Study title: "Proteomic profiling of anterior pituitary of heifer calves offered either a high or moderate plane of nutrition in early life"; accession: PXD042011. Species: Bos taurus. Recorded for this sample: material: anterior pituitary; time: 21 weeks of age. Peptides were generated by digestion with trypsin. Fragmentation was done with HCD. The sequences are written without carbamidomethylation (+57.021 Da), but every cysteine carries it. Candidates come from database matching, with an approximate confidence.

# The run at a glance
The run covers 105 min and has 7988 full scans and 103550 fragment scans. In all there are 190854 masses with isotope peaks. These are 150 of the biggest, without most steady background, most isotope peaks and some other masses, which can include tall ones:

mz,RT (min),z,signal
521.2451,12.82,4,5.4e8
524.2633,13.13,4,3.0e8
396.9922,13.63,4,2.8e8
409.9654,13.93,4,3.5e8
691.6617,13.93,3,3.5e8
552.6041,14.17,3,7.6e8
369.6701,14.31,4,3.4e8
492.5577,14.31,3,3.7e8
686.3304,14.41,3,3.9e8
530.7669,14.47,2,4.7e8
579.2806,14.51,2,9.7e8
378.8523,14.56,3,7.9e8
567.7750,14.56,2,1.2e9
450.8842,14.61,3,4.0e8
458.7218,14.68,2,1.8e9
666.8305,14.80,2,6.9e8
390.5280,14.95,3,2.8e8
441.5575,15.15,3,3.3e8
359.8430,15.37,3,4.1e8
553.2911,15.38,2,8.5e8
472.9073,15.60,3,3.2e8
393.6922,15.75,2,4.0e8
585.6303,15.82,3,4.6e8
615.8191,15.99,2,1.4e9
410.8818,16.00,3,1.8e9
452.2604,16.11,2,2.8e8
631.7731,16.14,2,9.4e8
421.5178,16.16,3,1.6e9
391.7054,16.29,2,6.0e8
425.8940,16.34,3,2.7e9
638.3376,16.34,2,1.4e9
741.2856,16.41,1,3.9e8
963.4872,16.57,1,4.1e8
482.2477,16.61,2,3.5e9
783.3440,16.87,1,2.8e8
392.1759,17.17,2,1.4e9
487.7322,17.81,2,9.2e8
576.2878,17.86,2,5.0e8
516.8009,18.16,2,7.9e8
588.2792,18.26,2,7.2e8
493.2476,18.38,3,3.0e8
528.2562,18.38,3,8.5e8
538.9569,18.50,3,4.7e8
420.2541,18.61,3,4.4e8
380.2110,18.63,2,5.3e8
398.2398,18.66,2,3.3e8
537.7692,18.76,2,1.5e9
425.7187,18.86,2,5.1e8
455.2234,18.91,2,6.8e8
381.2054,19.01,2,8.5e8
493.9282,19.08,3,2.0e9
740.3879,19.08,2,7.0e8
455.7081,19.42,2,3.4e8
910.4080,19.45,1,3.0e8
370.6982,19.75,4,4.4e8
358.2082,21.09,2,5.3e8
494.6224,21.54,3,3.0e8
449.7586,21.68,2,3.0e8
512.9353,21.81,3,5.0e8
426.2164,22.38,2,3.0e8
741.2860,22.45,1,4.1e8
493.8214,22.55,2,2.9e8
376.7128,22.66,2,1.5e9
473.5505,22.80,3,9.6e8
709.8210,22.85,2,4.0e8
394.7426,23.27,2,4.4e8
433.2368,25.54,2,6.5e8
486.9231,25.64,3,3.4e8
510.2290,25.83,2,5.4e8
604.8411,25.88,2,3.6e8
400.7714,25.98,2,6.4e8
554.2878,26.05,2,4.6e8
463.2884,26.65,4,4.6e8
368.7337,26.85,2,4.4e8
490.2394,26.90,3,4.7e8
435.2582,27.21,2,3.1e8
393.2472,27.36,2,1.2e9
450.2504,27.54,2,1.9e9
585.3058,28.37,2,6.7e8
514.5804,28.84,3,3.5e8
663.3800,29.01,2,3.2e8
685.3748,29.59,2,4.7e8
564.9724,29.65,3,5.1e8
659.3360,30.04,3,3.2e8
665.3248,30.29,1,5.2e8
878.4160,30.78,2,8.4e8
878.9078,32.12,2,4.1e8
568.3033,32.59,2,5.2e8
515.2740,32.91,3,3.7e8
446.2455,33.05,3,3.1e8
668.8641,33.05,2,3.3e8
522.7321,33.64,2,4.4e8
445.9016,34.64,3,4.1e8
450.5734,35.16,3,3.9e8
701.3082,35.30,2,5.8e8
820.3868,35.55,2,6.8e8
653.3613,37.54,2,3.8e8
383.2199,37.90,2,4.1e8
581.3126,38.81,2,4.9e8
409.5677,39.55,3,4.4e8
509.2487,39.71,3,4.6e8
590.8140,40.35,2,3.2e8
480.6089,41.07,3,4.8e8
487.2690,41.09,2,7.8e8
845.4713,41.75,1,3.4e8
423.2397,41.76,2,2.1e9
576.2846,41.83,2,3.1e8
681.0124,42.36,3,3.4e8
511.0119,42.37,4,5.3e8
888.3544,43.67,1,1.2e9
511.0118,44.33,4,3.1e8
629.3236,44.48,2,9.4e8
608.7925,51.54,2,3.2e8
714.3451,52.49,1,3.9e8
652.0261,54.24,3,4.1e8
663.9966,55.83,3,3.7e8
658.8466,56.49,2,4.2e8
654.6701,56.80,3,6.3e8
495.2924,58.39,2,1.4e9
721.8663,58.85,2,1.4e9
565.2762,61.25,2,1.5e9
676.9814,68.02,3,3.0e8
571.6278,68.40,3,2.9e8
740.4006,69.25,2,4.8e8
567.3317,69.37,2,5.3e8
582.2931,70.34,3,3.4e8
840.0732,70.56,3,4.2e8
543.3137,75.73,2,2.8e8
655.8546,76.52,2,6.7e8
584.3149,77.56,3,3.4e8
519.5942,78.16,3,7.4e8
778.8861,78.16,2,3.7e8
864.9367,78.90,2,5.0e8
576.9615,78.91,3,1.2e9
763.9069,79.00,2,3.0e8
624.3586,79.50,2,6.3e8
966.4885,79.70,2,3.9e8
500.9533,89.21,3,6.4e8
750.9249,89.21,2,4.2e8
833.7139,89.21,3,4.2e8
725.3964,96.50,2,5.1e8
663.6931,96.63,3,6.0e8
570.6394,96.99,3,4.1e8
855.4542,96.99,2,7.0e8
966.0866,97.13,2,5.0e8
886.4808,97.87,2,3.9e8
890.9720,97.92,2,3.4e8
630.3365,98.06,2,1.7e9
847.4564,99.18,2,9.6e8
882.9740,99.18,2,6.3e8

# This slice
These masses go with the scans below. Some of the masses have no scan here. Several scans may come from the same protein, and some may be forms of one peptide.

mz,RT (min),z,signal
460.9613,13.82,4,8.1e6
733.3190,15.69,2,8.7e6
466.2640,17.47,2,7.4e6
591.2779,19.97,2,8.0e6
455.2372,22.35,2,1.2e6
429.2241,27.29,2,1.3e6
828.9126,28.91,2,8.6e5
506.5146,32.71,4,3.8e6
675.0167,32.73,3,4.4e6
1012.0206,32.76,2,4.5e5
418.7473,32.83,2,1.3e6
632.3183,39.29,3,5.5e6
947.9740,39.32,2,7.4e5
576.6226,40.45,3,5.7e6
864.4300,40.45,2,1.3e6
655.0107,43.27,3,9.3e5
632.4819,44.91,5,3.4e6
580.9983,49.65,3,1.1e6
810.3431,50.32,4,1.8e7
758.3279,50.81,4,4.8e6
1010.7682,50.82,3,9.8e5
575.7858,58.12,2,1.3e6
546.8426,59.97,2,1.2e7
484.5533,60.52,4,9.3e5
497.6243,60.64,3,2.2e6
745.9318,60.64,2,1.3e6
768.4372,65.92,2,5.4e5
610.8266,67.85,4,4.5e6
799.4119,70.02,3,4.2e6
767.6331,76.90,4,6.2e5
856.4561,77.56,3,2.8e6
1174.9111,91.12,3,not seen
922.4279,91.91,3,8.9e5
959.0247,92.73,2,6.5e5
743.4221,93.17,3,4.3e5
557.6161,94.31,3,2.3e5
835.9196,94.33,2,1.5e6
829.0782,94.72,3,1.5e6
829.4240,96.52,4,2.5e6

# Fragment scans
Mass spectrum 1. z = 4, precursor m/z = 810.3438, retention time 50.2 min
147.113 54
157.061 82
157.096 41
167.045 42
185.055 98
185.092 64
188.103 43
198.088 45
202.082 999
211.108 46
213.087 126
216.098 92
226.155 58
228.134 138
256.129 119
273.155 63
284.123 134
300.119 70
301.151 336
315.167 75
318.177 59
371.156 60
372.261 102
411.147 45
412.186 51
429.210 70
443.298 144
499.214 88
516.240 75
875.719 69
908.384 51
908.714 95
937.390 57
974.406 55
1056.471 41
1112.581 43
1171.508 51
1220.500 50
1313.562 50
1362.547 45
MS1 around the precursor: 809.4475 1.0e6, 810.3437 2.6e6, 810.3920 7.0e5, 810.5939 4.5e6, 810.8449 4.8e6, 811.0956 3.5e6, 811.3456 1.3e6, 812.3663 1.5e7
Matched peaks: y1+ +K 147.113, y3+ +PK 372.261, y4+ +A 443.298, y20++ 1220.500, y23+++ +PDA 908.384, y24+++ +S 937.390, b2+ +SN 202.082, b3+ +V 301.151, b4+ +Q 429.210, b5+ +S 516.240, y11-H2O+ 1362.547, y18-H3PO4++ 1056.471, y20-H3PO4++ 1171.508, b2-NH3+ 185.055, b3-NH3+ 284.123, b4-NH3+ 412.186, b5-NH3+ 499.214, a3+ 273.155, int SP-CO 157.096, int SP 185.092, int QS-CO 188.103, int QS-H2O 198.088, int PD 213.087, int QS 216.098, int PK 226.155, int VQ 228.134, int SPD 300.119, int VQS 315.167, int SPDA 371.156, y23+++ isotope 908.714
Plausible peptides:
  SNVQSPDATEEDFTSHIES[Phospho]EEMHDAPKK, probability 55%
  SNVQSPDATEEDFTS[Phospho]HIESEEMHDAPKK, probability 20%
  SNVQSPDATEEDFT[Phospho]SHIESEEMHDAPKK, probability 10%
  something else, probability 15%
Positional isomers that this scan does not fully resolve.

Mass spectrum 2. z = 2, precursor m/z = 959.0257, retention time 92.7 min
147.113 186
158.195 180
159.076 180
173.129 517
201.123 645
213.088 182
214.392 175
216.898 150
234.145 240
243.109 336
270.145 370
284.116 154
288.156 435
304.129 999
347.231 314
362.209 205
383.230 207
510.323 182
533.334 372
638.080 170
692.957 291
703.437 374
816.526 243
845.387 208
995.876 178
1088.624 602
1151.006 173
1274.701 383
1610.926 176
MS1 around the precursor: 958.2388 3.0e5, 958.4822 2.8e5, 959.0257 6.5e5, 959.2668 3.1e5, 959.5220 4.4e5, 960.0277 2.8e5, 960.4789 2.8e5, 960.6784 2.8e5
Matched peaks: y1+ +K 147.113, y2+ +S 234.145, y3+ +L 347.231, y5+ +SV 533.334, y7+ +GL 703.437, y8+ +L 816.526, y11+ +GSQ 1088.624, y12+ +W 1274.701, b2+ +SI 201.123, b3+ +S 288.156, b3-H2O+ 270.145, b4-H2O+ 383.230, a2+ 173.129, int NQ 243.109
Plausible peptides:
  SISINQWGSQLGLSVLSK, probability 99%

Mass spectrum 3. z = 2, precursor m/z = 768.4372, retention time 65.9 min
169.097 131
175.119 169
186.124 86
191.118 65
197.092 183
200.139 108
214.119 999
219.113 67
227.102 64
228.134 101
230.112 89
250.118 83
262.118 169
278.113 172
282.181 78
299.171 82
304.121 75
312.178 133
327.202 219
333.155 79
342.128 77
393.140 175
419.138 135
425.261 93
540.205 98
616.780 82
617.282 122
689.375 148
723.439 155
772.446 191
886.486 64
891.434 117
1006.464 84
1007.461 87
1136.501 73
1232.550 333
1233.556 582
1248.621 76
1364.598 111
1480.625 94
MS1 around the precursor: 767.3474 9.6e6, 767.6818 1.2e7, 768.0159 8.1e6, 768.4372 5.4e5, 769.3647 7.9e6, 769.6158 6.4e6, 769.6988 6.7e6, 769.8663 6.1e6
Matched peaks: y7+ 723.439, b2+ +TQ 230.112
Plausible peptides:
  TQVELLEPPTPALK, probability 60%
  something else, probability 40%

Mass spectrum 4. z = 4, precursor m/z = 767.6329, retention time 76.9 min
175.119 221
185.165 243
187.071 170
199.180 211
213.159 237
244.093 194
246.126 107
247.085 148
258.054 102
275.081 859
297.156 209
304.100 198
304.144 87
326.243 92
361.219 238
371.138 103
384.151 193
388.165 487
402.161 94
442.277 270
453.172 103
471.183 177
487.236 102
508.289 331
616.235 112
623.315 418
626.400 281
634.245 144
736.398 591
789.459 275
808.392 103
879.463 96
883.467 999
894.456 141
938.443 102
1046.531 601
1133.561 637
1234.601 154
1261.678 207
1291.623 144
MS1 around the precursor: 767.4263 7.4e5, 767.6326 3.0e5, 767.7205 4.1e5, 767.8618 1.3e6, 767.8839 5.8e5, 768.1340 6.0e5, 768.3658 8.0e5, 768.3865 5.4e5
Matched peaks: y1+ +R 175.119, y4+ +PLG 442.277, y6+ +AL 626.400, y7+ +Y 789.459, y20++ 1234.601, b2+ +NC 275.081, b3+ +I 388.165, b4+ +V 487.236, b2-NH3+ 258.054, b3-NH3+ 371.138, a2+ 247.085, int IVL 326.243
Plausible peptides:
  NCIVLIDSTP[Oxidation]YRQWYESHYALPLGR, probability 20%
  NCIVLIDSTPYRQW[Oxidation]YESHYALPLGR, probability 15%
  something else, probability 65%
Positional isomers that this scan does not fully resolve.

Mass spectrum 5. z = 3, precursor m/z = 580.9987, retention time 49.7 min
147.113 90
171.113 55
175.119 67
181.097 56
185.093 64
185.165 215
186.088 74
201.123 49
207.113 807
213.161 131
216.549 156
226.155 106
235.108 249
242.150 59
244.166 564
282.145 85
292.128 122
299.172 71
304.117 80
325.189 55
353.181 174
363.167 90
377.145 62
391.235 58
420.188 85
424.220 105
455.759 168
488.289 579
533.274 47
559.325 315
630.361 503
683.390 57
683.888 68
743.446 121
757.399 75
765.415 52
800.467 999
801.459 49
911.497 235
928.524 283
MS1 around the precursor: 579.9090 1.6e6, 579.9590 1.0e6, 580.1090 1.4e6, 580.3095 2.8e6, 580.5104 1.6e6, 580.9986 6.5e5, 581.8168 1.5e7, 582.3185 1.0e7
Matched peaks: y1+ +R 175.119, y5++ 325.189, y12++ 683.390, b2+ +VI 213.161, a2+ 185.165, y12++ isotope 683.888
Plausible peptides:
  VIYPTAPPRPYTPLR, probability 90%
Another precursor seems to contribute: AYQGLAAPFPK, 2+, precursor 581.82. Ions: y1+ 147.113, b2+ 235.108, y2+ 244.166, b3+ 363.167, y3+ 391.235, b4+ 420.188, y4+ 488.289, b5+ 533.274, y5+ 559.325, y6+ 630.361, y7+ 743.446, y8+ 800.467, y9+ 928.524

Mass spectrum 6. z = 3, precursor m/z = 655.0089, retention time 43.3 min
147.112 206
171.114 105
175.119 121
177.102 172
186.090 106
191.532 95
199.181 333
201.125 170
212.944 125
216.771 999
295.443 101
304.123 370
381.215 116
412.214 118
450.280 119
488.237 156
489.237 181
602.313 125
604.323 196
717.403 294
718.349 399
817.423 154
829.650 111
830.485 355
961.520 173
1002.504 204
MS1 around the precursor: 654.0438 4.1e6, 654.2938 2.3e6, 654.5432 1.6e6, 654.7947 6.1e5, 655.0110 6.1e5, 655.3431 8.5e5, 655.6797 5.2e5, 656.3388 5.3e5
Matched peaks: y1+ +K 147.112, y7+ 718.349, y8+ +V 817.423, y10+ +GQ 1002.504, b5+ 604.323, b6+ +I 717.403, b7+ +I 830.485, b8+ +M 961.520
Plausible peptides:
  RGLNYIIMGQVGEDGRGK, probability 90%

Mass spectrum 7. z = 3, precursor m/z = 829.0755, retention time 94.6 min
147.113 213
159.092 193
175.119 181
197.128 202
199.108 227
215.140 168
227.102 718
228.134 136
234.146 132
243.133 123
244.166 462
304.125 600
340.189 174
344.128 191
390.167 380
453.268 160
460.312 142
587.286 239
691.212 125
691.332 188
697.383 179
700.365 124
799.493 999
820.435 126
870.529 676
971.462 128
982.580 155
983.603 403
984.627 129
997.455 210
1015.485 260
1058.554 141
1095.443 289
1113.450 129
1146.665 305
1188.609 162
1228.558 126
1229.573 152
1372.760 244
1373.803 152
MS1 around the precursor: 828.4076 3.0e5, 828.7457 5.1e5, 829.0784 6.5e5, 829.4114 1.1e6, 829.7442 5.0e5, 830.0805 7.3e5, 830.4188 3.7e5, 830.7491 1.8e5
Matched peaks: y1+ +K 147.113, y2+ +S 234.146, y4+ +IL 460.312, y7+ +PEI 799.493, y8+ +A 870.529, y9+ +L 983.603, y10+ +Y 1146.665, y12+ +PE 1372.760, b9+ 1113.450, b6-H3PO4+ 697.383, b9-H3PO4+ 1015.485, b9-H2O+ 1095.443, int TP 199.108, int EI-CO 215.140, int PE 227.102, int EI 243.133, int PEI 340.189, int PEY 390.167, int PEII 453.268, W immonium 159.092
Plausible peptides:
  GRTWT[Phospho]LCGTPEYLAPEIILSK, probability 50%
  GRT[Phospho]WTLCGTPEYLAPEIILSK, probability 30%
  something else, probability 20%
Positional isomers that this scan does not fully resolve.

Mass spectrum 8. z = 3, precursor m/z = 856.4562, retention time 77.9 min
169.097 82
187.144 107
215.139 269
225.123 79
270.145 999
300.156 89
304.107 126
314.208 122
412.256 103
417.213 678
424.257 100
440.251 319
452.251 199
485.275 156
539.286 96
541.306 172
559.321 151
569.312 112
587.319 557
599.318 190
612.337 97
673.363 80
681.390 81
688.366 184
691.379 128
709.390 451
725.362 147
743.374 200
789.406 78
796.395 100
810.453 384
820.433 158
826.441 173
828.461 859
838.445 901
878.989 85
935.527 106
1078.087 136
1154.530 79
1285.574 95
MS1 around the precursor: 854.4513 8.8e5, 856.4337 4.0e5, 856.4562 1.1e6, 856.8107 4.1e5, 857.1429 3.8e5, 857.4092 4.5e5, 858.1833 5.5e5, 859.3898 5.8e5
Matched peaks: -
Plausible peptides: none found

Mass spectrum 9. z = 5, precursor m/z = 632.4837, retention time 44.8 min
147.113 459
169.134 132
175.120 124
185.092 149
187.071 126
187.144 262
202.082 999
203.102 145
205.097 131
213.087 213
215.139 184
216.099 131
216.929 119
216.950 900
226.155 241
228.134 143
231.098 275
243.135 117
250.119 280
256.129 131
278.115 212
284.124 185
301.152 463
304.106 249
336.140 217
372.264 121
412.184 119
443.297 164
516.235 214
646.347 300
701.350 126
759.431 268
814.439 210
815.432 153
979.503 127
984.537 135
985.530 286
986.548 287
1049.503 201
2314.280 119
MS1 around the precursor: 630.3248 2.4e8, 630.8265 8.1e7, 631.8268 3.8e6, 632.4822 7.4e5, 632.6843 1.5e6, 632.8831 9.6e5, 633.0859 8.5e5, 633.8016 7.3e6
Matched peaks: y1+ +K 147.113, y3+ +PK 372.264, y4+ +A 443.297, b2+ +SN 202.082, b3+ +V 301.152, b5+ +QS 516.235, b3-NH3+ 284.124, b4-NH3+ 412.184
Plausible peptides:
  SNVQSPDATEEDFTSHIESEEMHDAPKK, probability 60%
  something else, probability 40%

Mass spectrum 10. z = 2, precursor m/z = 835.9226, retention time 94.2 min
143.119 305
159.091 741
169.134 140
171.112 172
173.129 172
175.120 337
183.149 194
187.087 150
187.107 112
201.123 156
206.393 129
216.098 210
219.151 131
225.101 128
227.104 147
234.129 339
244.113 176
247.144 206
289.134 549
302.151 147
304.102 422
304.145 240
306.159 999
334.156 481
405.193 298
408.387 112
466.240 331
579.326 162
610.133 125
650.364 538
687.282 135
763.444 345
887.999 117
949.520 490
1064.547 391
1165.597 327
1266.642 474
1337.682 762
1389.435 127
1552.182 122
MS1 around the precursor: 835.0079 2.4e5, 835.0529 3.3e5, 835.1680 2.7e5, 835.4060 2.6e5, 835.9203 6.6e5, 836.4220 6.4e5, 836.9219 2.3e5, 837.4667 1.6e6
Matched peaks: y1+ +R 175.120, y3+ +YQ 466.240, y4+ +I 579.326, y5+ +A 650.364, y6+ +I 763.444, y7+ +W 949.520, y8+ +D 1064.547, y9+ +T 1165.597, y10+ +T 1266.642, y11+ +A 1337.682, b2+ +WF 334.156, b3+ +A 405.193, a2+ 306.159, W immonium 159.091
Plausible peptides:
  WFATTDWIAIYQR, probability 99%

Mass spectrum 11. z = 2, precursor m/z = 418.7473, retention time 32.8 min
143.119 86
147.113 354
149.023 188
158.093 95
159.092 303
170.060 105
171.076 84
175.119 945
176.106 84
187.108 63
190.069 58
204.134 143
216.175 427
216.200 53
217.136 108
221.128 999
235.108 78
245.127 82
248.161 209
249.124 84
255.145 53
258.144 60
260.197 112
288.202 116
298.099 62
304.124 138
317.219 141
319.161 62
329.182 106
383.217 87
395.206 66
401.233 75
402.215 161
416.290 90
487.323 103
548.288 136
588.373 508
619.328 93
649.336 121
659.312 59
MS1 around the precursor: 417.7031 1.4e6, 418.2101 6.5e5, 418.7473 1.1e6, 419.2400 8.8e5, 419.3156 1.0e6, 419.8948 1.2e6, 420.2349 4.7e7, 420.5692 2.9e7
Matched peaks: y1+ +K 147.113, y2+ +I 260.197, y3+ +G 317.219, y4+ +V 416.290, y5+ +A 487.323, y6+ +T 588.373, b2+ +TF 249.124, a2+ 221.128, int TAVG 329.182
Plausible peptides:
  TFTAVGIK, probability 99%

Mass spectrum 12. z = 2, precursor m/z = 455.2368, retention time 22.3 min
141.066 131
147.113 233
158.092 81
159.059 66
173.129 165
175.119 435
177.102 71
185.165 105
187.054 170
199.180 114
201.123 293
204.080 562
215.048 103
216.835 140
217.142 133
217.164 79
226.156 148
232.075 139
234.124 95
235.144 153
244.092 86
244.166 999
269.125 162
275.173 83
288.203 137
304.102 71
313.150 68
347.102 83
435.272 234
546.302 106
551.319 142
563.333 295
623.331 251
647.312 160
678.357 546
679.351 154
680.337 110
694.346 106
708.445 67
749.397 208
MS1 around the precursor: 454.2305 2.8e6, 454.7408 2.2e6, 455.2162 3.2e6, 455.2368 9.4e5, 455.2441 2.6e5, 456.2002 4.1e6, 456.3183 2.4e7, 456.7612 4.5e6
Matched peaks: y1+ +K 147.113, y5+ 551.319
Plausible peptides:
  GDSVAYGLK, probability 70%
  ACELFLR isolated at M+1, probability 10%
  something else, probability 20%
Another sequence also explains some of the peaks.

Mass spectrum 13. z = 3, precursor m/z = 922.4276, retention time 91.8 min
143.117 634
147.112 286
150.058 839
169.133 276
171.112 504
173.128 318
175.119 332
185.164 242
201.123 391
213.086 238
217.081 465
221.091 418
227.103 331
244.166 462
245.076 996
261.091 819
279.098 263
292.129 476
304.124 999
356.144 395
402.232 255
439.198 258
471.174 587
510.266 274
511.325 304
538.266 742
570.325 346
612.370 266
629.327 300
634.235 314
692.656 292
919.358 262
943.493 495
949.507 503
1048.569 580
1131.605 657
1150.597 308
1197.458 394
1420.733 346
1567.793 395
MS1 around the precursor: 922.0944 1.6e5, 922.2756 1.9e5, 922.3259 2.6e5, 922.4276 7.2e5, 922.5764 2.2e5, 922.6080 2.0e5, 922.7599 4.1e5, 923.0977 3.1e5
Matched peaks: y1+ +M 150.058, y2+ +E 279.098, y10+ 1197.458, b2+ +YG 221.091, b3+ +A 292.129, b4+ +F 439.198, b5+ +V 538.266, b9+ 949.507, b10+ +V 1048.569, b14+ 1420.733, b15+ +F 1567.793, y2-H2O+ 261.091, b11-H2O+ 1131.605, a5+ 510.266, int PEE 356.144, int PEED 471.174, int PEEDY 634.235
Plausible peptides:
  YGAFVKPSVVTVGDFPEEDYGLDEM isolated at M+1, probability 90%

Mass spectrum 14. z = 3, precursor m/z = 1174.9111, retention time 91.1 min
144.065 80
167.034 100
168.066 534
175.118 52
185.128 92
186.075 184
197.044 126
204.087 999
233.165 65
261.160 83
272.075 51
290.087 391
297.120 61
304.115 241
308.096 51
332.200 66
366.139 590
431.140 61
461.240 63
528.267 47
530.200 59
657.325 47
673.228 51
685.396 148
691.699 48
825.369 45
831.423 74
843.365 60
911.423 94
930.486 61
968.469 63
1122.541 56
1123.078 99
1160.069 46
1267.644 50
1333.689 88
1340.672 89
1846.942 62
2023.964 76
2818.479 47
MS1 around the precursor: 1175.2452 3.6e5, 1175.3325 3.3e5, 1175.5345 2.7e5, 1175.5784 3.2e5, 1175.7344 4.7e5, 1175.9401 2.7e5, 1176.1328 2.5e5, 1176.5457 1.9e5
Matched peaks: y1+ +R 175.118, y7+ 685.396, y25++ 1340.672, b2+ +IA 185.128, b5+ +VED 528.267, b8+ +ADE 843.365, b8-H2O+ 825.369
Plausible peptides:
  IAVEDADEPPMFLAPSYIHEVQENAAPGTVVGR, probability 60%
  something else, probability 40%

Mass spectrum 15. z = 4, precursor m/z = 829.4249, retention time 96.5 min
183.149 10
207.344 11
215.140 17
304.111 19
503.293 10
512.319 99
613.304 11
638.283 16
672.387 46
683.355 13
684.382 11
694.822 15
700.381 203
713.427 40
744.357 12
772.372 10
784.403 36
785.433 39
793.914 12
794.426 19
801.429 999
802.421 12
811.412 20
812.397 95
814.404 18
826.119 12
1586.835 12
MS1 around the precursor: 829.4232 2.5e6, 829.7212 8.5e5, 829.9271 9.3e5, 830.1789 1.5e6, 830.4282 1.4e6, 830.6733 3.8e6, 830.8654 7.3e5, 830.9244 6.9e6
Matched peaks: y5+ 613.304, y14+ 1586.835, y14++ 793.914, b11++ 638.283, b12++ +L 694.822, b13++ +V 744.357, a2+ 215.140
Plausible peptides:
  ELEESHDQHAVLVLQPAVEAFFLVHATER, probability 60%
  something else, probability 40%

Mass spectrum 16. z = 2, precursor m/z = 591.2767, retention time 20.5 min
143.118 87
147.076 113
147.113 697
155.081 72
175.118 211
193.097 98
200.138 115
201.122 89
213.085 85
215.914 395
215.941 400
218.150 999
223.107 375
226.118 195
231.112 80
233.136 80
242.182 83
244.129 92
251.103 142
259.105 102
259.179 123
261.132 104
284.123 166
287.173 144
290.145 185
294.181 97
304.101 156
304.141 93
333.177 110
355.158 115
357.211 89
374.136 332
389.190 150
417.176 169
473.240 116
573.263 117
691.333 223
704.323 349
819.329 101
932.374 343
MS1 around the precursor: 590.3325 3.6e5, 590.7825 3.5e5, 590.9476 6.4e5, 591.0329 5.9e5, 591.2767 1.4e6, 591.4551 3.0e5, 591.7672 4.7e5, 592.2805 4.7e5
Matched peaks: -
Plausible peptides: not identified

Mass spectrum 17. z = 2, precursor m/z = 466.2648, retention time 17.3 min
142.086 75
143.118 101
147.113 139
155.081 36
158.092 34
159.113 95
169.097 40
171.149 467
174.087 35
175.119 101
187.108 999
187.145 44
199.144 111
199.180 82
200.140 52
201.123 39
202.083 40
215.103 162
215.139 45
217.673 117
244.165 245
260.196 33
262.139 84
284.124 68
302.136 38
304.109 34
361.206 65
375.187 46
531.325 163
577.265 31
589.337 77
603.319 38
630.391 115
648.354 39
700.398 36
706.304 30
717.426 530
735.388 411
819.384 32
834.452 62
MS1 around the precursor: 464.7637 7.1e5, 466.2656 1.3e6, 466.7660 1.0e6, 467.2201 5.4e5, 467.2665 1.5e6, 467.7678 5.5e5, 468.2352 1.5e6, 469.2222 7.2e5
Matched peaks: y1+ +K 147.113, y2+ +D 262.139, y4+ +LR 531.325, y5+ +V 630.391, y6+ +S 717.426, b2+ +DV 215.103, b3+ +S 302.136, y6-NH3+ 700.398, b3-H2O+ 284.124, a2+ 187.108
Plausible peptides:
  DVSVLRDK, probability 99%

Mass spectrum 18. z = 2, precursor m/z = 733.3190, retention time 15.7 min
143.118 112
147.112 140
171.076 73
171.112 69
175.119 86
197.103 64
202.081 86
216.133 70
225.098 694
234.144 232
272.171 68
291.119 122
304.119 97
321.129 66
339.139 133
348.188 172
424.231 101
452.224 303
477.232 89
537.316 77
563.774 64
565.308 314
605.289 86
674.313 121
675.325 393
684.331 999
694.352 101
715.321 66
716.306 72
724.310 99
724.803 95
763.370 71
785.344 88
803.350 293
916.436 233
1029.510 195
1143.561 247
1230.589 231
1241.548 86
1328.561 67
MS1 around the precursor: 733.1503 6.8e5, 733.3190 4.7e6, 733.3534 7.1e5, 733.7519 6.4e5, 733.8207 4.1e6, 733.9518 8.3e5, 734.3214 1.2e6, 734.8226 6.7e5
Matched peaks: y1+ +K 147.112, y2+ +S 234.144, y3+ +N 348.188, y4+ +E 477.232, y5+ +Q 605.289, y10+ 1241.548, y11+ +S 1328.561, b2+ +HS 225.098, b3+ +N 339.139, b4+ +L 452.224, b5+ +I 565.308, b6+ +E 694.352, y2-H2O+ 216.133, y6-H3PO4+ 674.313, y7-H3PO4+ 803.350, y8-H3PO4+ 916.436, y9-H3PO4+ 1029.510, y10-H3PO4+ 1143.561, y11-H3PO4+ 1230.589, b3-H2O+ 321.129, b7-H3PO4+ 763.370, a2+ 197.103, a4+ 424.231, a5+ 537.316, prec-H3PO4++ 684.331, prec-H2O++ 724.310, prec-NH3++ 724.803, int SN 202.081
Plausible peptides:
  HSNLIES[Phospho]QENSK, probability 99%

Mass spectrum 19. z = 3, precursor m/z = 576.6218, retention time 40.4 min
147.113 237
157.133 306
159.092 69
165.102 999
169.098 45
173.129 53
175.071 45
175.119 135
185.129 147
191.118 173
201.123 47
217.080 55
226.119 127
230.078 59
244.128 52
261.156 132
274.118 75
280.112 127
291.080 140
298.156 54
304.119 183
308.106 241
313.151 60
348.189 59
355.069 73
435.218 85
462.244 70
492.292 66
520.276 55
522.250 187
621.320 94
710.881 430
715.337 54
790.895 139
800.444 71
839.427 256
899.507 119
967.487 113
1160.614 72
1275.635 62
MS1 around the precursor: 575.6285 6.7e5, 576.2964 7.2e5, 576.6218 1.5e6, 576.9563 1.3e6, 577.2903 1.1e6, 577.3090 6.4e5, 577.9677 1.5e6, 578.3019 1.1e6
Matched peaks: y1+ +K 147.113, y2+ +N 261.156, y3+ +S 348.189, y4+ +S 435.218, y5+ +S 522.250, y6+ +V 621.320, y14++ 710.881, y15++ +C 790.895, b2+ +FC 308.106, y2-NH3+ 244.128, b12-H2O+ 1275.635, a2+ 280.112, int PGA 226.119, int GTFR 462.244
Plausible peptides:
  FCGTFRPGALVSSSNK, probability 99%

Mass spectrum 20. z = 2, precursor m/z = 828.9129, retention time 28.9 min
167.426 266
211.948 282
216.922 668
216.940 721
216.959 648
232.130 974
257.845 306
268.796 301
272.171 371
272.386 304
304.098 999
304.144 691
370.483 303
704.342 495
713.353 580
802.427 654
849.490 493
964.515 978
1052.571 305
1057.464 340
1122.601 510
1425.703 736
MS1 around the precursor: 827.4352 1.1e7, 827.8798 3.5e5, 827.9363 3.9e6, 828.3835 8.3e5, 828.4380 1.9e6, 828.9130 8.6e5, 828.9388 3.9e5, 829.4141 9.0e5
Matched peaks: y2+ +VN 232.130, b7+ 849.490, b8+ +D 964.515, b10+ +SA 1122.601, b13+ +SSE 1425.703, b13++ 713.353, b13-H2O++ 704.342
Plausible peptides:
  IRISHELDSASSEVN, probability 90%

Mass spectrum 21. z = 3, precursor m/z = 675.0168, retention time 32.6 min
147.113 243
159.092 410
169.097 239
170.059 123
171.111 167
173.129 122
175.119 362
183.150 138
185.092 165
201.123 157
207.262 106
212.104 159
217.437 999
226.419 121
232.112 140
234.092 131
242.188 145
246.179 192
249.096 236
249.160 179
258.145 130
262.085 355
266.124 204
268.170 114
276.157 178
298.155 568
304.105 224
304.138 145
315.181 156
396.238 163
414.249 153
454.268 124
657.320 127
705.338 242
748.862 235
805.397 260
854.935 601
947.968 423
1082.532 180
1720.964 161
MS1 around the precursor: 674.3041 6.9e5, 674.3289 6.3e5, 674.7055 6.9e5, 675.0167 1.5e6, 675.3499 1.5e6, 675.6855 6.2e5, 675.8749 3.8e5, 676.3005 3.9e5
Matched peaks: y1+ +R 175.119, y13++ 705.338, y14++ +S 748.862, y15++ +L 805.397, y16++ +V 854.935, y17++ +W 947.968, b2+ +KW 315.181, b3+ +V 414.249, b2-NH3+ 298.155, b3-H2O+ 396.238, int LSG 258.145, W immonium 159.092
Plausible peptides:
  KWVLSGSNGVTRPEYSSR, probability 90%

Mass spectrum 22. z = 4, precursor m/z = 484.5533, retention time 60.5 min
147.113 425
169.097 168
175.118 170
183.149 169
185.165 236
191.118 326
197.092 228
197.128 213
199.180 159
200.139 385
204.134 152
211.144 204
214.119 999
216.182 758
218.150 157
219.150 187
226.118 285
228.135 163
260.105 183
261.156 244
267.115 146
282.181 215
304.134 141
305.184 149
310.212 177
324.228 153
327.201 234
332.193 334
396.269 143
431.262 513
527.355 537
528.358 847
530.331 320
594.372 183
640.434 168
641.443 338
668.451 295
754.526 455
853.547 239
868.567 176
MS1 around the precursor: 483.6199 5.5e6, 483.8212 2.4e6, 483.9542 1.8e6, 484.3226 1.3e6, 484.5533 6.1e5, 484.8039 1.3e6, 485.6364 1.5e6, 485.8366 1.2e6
Matched peaks: y1+ +K 147.113, y2+ +N 261.156, y3+ +A 332.193, y4+ +V 431.262, y5+ +V 530.331, y8+ +PLI 853.547, b2+ +NL 228.135, b5+ +RPL 594.372, a2+ 200.139, int PLI 324.228
Plausible peptides:
  NLRPLFVNKPLIVVANK, probability 99%

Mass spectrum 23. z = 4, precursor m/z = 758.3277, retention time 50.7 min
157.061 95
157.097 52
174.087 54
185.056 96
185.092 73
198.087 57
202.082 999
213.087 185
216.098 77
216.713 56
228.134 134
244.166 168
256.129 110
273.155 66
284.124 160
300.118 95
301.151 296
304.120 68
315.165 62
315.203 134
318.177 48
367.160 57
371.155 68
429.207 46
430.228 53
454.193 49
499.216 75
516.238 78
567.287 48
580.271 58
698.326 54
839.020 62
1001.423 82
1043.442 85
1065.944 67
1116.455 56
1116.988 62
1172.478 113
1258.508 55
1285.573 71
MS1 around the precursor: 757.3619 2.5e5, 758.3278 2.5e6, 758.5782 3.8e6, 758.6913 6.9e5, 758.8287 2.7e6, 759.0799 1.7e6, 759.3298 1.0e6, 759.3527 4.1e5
Matched peaks: y2+ +PK 244.166, y3+ +A 315.203, y4+ +D 430.228, y5+ +H 567.287, y6+ +M 698.326, y9+ +SEE 1043.442, y10+ +E 1172.478, y11+ +I 1285.573, y17++ 1001.423, y18++ +E 1065.944, y19++ +T 1116.455, y22+++ +PDA 839.020, b2+ +SN 202.082, b3+ +V 301.151, b4+ +Q 429.207, b5+ +S 516.238, b2-NH3+ 185.056, b3-NH3+ 284.124, b5-NH3+ 499.216, a2+ 174.087, a3+ 273.155, int SP-CO 157.097, int SP 185.092, int QS-H2O 198.087, int PD 213.087, int QS 216.098, int VQ 228.134, int SPD 300.118, int VQS 315.165, int SPDA 371.155
Plausible peptides:
  SNVQSPDATEEDFTSHIESEEMHDAPK, probability 99%

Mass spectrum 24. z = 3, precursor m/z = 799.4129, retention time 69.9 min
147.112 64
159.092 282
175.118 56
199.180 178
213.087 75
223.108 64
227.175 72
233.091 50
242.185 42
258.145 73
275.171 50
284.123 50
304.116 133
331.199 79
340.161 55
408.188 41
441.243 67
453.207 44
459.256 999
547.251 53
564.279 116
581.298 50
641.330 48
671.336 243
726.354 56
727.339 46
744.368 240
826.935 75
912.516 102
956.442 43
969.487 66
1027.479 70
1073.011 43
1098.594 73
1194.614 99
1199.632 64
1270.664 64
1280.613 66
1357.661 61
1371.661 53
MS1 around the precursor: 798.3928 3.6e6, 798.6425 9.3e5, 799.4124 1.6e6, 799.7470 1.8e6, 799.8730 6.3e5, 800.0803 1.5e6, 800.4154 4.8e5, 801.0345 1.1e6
Matched peaks: y1+ +K 147.112, y2+ +Q 275.171, y4+ +PS 459.256, y6+ +PD 671.336, y8+ +LK 912.516, y9+ +W 1098.594, y10+ +T 1199.632, y11+ +A 1270.664, y15++ 826.935, b4+ 453.207, b5+ +K 581.298, b6+ +Y 744.368, b8+ +PD 956.442, b9+ +A 1027.479, b17++ 969.487, y2-NH3+ 258.145, y4-H2O+ 441.243, b5-NH3+ 564.279, b6-H2O+ 726.354, b6-NH3+ 727.339, b12-H2O+ 1280.613, int PD 213.087, int LK 242.185, int PDA 284.123, W immonium 159.092
Plausible peptides:
  [Gln->pyro-Glu]-QLNNKYPDAVATWLKPDPSQK, probability 99%

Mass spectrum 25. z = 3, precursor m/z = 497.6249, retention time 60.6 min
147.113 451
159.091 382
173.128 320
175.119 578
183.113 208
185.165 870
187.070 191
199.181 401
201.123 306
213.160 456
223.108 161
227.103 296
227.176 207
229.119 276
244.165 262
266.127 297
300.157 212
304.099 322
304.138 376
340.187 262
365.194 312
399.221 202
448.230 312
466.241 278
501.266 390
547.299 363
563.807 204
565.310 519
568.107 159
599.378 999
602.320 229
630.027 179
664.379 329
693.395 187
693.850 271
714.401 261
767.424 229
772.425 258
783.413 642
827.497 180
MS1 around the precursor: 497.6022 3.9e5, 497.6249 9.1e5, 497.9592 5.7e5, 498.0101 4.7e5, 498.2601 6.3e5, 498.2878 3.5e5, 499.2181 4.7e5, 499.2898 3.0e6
Matched peaks: y1+ +K 147.113, y5+ 599.378, y6+ +D 714.401, b2+ +HQ 266.127, b3+ +V 365.194, b4+ +T 466.241, b5+ +V 565.310, b6+ +V 664.379, b4-H2O+ 448.230, b5-H2O+ 547.299, int PEI 340.187
Plausible peptides:
  HQVTVVLDPEILK, probability 99%

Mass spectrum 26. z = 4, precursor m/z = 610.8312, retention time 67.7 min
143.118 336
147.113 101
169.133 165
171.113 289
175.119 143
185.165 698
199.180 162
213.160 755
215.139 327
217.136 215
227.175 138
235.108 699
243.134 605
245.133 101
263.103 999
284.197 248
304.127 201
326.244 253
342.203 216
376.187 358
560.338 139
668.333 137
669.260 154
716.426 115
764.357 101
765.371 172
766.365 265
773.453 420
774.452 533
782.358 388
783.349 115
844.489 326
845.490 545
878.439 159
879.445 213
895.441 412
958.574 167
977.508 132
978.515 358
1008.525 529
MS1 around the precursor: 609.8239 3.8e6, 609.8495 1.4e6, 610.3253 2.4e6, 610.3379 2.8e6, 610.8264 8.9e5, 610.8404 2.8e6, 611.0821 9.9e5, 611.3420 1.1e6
Matched peaks: y1+ +K 147.113, y6+ 668.333, b2+ +VA 171.113, b3+ +L 284.197, y8-NH3+ 878.439, a2+ 143.118
Plausible peptides:
  VALMLGIGTEGPHVGLVQASEHPK, probability 60%
  something else, probability 40%
Another precursor seems to contribute: DFLAGGVAAAISK, 2+, precursor 610.34. Ions: b2+ 263.103, b3+ 376.187, y6+ 560.338, y8+ 716.426, y9+ 773.453, y10+ 844.489

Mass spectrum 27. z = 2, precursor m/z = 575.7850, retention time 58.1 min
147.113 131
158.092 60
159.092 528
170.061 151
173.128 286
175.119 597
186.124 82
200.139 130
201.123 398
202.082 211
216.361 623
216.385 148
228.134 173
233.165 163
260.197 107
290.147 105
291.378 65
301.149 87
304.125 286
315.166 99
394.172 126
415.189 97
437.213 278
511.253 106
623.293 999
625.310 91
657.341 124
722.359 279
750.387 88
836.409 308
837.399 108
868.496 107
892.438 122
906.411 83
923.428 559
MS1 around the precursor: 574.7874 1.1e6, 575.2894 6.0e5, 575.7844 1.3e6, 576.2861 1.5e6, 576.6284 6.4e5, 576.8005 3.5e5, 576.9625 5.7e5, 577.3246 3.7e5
Matched peaks: y1+ +R 175.119, y2+ +D 290.147, y3+ +F 437.213, y4+ +W 623.293, y5+ +V 722.359, y6+ +N 836.409, y7+ +S 923.428, b3+ +GGI 228.134, b4+ +S 315.166, y1-NH3+ 158.092, y7-NH3+ 906.411, b6-NH3+ 511.253, a3+ 200.139, int IS-CO 173.128, int IS 201.123, int SN 202.082, int SNV 301.149, W immonium 159.092
Plausible peptides:
  GGISNVWFDR, probability 99%

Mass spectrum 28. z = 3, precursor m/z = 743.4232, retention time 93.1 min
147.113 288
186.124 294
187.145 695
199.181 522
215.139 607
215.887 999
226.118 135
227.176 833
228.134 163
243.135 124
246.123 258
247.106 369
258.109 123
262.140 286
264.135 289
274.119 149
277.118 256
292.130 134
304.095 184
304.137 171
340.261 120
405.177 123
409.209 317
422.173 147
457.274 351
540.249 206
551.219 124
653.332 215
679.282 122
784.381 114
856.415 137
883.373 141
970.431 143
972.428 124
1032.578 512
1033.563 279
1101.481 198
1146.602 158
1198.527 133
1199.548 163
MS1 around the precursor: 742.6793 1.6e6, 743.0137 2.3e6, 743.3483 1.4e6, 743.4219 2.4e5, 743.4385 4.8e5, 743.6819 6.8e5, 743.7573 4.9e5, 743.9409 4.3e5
Matched peaks: y1+ +K 147.113, b2+ +TL 215.139, b4+ +LE 457.274, b19-H2O++ 1032.578, a2+ 187.145
Plausible peptides:
  TLLENPGELSLLSYIKPNVK, probability 40%
  something else, probability 60%
Another precursor seems to contribute: QYFEQFGKVEDAMLMFDK, 3+, precursor 742.68. Ions: y2+ 262.140, b2+ 292.130, y3+ 409.209, y4+ 540.249, y5+ 653.332, y8+ 970.431

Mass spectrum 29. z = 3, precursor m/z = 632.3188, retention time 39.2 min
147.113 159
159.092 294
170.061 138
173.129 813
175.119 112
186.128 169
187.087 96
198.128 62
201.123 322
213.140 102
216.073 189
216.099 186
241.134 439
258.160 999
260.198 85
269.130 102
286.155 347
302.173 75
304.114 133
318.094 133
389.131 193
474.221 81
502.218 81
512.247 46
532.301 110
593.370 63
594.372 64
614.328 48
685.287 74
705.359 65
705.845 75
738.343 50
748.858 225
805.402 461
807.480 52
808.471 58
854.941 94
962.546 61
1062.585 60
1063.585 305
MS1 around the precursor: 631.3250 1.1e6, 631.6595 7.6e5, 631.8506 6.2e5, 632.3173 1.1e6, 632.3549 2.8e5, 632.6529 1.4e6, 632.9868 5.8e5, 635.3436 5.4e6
Against scan 21, this peptide measures about 128.09 Da lighter. Shared peaks include scan 21's y1+, y14++, y15++ and y16++. Shifted by that mass: scan 21's b3+ to 286.155 (b2+ here).
Matched peaks: y1+ +R 175.119, y4+ +YSS 512.247, y6+ +PE 738.343, y14++ 748.858, y15++ +L 805.402, y16++ +V 854.941, b2+ +WV 286.155, a2+ 258.160, W immonium 159.092
Plausible peptides:
  WVLSGSNGVTRPEYSSR, probability 90%

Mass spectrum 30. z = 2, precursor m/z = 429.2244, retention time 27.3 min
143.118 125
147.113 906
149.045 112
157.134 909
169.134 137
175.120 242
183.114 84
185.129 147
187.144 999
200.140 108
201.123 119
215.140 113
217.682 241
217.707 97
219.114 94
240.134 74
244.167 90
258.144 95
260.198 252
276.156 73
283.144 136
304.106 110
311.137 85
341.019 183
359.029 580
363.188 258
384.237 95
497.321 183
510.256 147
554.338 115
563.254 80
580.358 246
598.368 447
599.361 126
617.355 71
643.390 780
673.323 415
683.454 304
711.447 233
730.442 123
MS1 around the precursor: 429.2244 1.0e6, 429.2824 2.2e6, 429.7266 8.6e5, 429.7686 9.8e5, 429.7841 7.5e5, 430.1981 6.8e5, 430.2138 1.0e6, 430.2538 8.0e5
Matched peaks: y1+ +K 147.113, y2+ +E 276.156, y3+ +S 363.188, y4+ +F 510.256, y5+ +Y 673.323, b2+ +AI 185.129, y2-H2O+ 258.144, a2+ 157.134
Plausible peptides:
  AIYFSEK, probability 99%

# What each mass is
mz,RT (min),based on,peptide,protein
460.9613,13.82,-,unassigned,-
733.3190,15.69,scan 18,HSNLIES[Phospho]QENSK,SPP1 (or a close relative)
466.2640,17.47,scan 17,DVSVLRDK,THY1
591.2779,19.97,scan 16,unassigned,-
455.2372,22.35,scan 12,GDSVAYGLK (uncertain),"SPP1, if the peptide is right"
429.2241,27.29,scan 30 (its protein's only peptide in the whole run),AIYFSEK,COMMD7 (rests on one peptide)
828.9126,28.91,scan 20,IRISHELDSASSEVN,SPP1 (or a close relative)
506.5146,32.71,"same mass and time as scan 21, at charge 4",KWVLSGSNGVTRPEYSSR,THY1
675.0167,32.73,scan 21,KWVLSGSNGVTRPEYSSR,THY1
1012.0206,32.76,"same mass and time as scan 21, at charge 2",KWVLSGSNGVTRPEYSSR,THY1
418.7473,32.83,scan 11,TFTAVGIK,FAM120B
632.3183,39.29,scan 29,WVLSGSNGVTRPEYSSR,THY1
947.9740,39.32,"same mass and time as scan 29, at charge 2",WVLSGSNGVTRPEYSSR,THY1
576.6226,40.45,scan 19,FCGTFRPGALVSSSNK,PCOLCE2
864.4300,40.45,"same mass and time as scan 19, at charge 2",FCGTFRPGALVSSSNK,PCOLCE2
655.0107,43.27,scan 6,RGLNYIIMGQVGEDGRGK,PCOLCE2
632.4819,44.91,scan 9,SNVQSPDATEEDFTSHIESEEMHDAPKK (uncertain),"SPP1, if the peptide is right"
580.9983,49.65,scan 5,VIYPTAPPRPYTPLR,LYPLAL1
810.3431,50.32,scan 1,SNVQSPDATEEDFTSHIES[Phospho]EEMHDAPKK (site uncertain),SPP1
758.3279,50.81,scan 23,SNVQSPDATEEDFTSHIESEEMHDAPK,SPP1
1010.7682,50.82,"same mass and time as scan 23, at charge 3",SNVQSPDATEEDFTSHIESEEMHDAPK,SPP1
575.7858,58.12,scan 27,GGISNVWFDR,LYPLAL1
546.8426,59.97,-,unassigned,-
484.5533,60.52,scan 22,NLRPLFVNKPLIVVANK,GTPBP4
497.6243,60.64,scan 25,HQVTVVLDPEILK,FAM120B
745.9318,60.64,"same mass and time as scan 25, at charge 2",HQVTVVLDPEILK,FAM120B
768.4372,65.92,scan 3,TQVELLEPPTPALK (uncertain),"GYS1, if the peptide is right"
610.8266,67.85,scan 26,VALMLGIGTEGPHVGLVQASEHPK (uncertain),"COCH, if the peptide is right"
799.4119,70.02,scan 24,[Gln->pyro-Glu]-QLNNKYPDAVATWLKPDPSQK,SPP1 (or a close relative)
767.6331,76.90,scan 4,NCIVLIDSTP[Oxidation]YRQWYESHYALPLGR (only a guess),"RPS8, if the peptide is right"
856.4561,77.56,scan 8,unassigned,-
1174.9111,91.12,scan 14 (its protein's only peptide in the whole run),IAVEDADEPPMFLAPSYIHEVQENAAPGTVVGR (uncertain),"CDH11, if the peptide is right (rests on one peptide)"
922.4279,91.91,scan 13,YGAFVKPSVVTVGDFPEEDYGLDEM isolated at M+1,TBCB
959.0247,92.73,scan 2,SISINQWGSQLGLSVLSK,HUWE1
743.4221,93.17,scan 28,TLLENPGELSLLSYIKPNVK (only a guess),"SRBD1, if the peptide is right"
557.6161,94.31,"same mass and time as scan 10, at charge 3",WFATTDWIAIYQR,PRKACA (or a close relative)
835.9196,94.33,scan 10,WFATTDWIAIYQR,PRKACA (or a close relative)
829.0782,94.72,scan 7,GRTWT[Phospho]LCGTPEYLAPEIILSK (only a guess),"PRKACA (or a close relative), if the peptide is right"
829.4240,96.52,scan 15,ELEESHDQHAVLVLQPAVEAFFLVHATER (uncertain),"HUWE1, if the peptide is right"

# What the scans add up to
- Scans 1, 18, 20, 23 and 24: 5 peptides of Osteopontin (SPP1, P31096). These scans cover residues 31-51, 170-197, 227-238 and 264-278 of its 278 residues. 3 of the peptides could also come from a close relative. Scans 9 and 12 may belong here too.
- Scans 5 and 27: 2 peptides of Lysophospholipase-like protein 1 (LYPLAL1, F6RC73). These scans cover residues 120-144 of its 295 residues.
- Scans 6 and 19: 2 peptides of Procollagen C-endopeptidase enhancer 2 (PCOLCE2, Q1RMV2). These scans cover residues 106-121 and 373-390 of its 416 residues.
- Scans 11 and 25: 2 peptides of Constitutive coactivator of peroxisome proliferator-activated receptor gamma (FAM120B, A6QNT4). These scans cover residues 77-84 and 387-399 of its 700 residues.
- Scans 17, 21 and 29: 3 peptides of Thy-1 membrane glycoprotein (THY1, F6QMY2). These scans cover residues 103-120 and 162-169 of its 204 residues.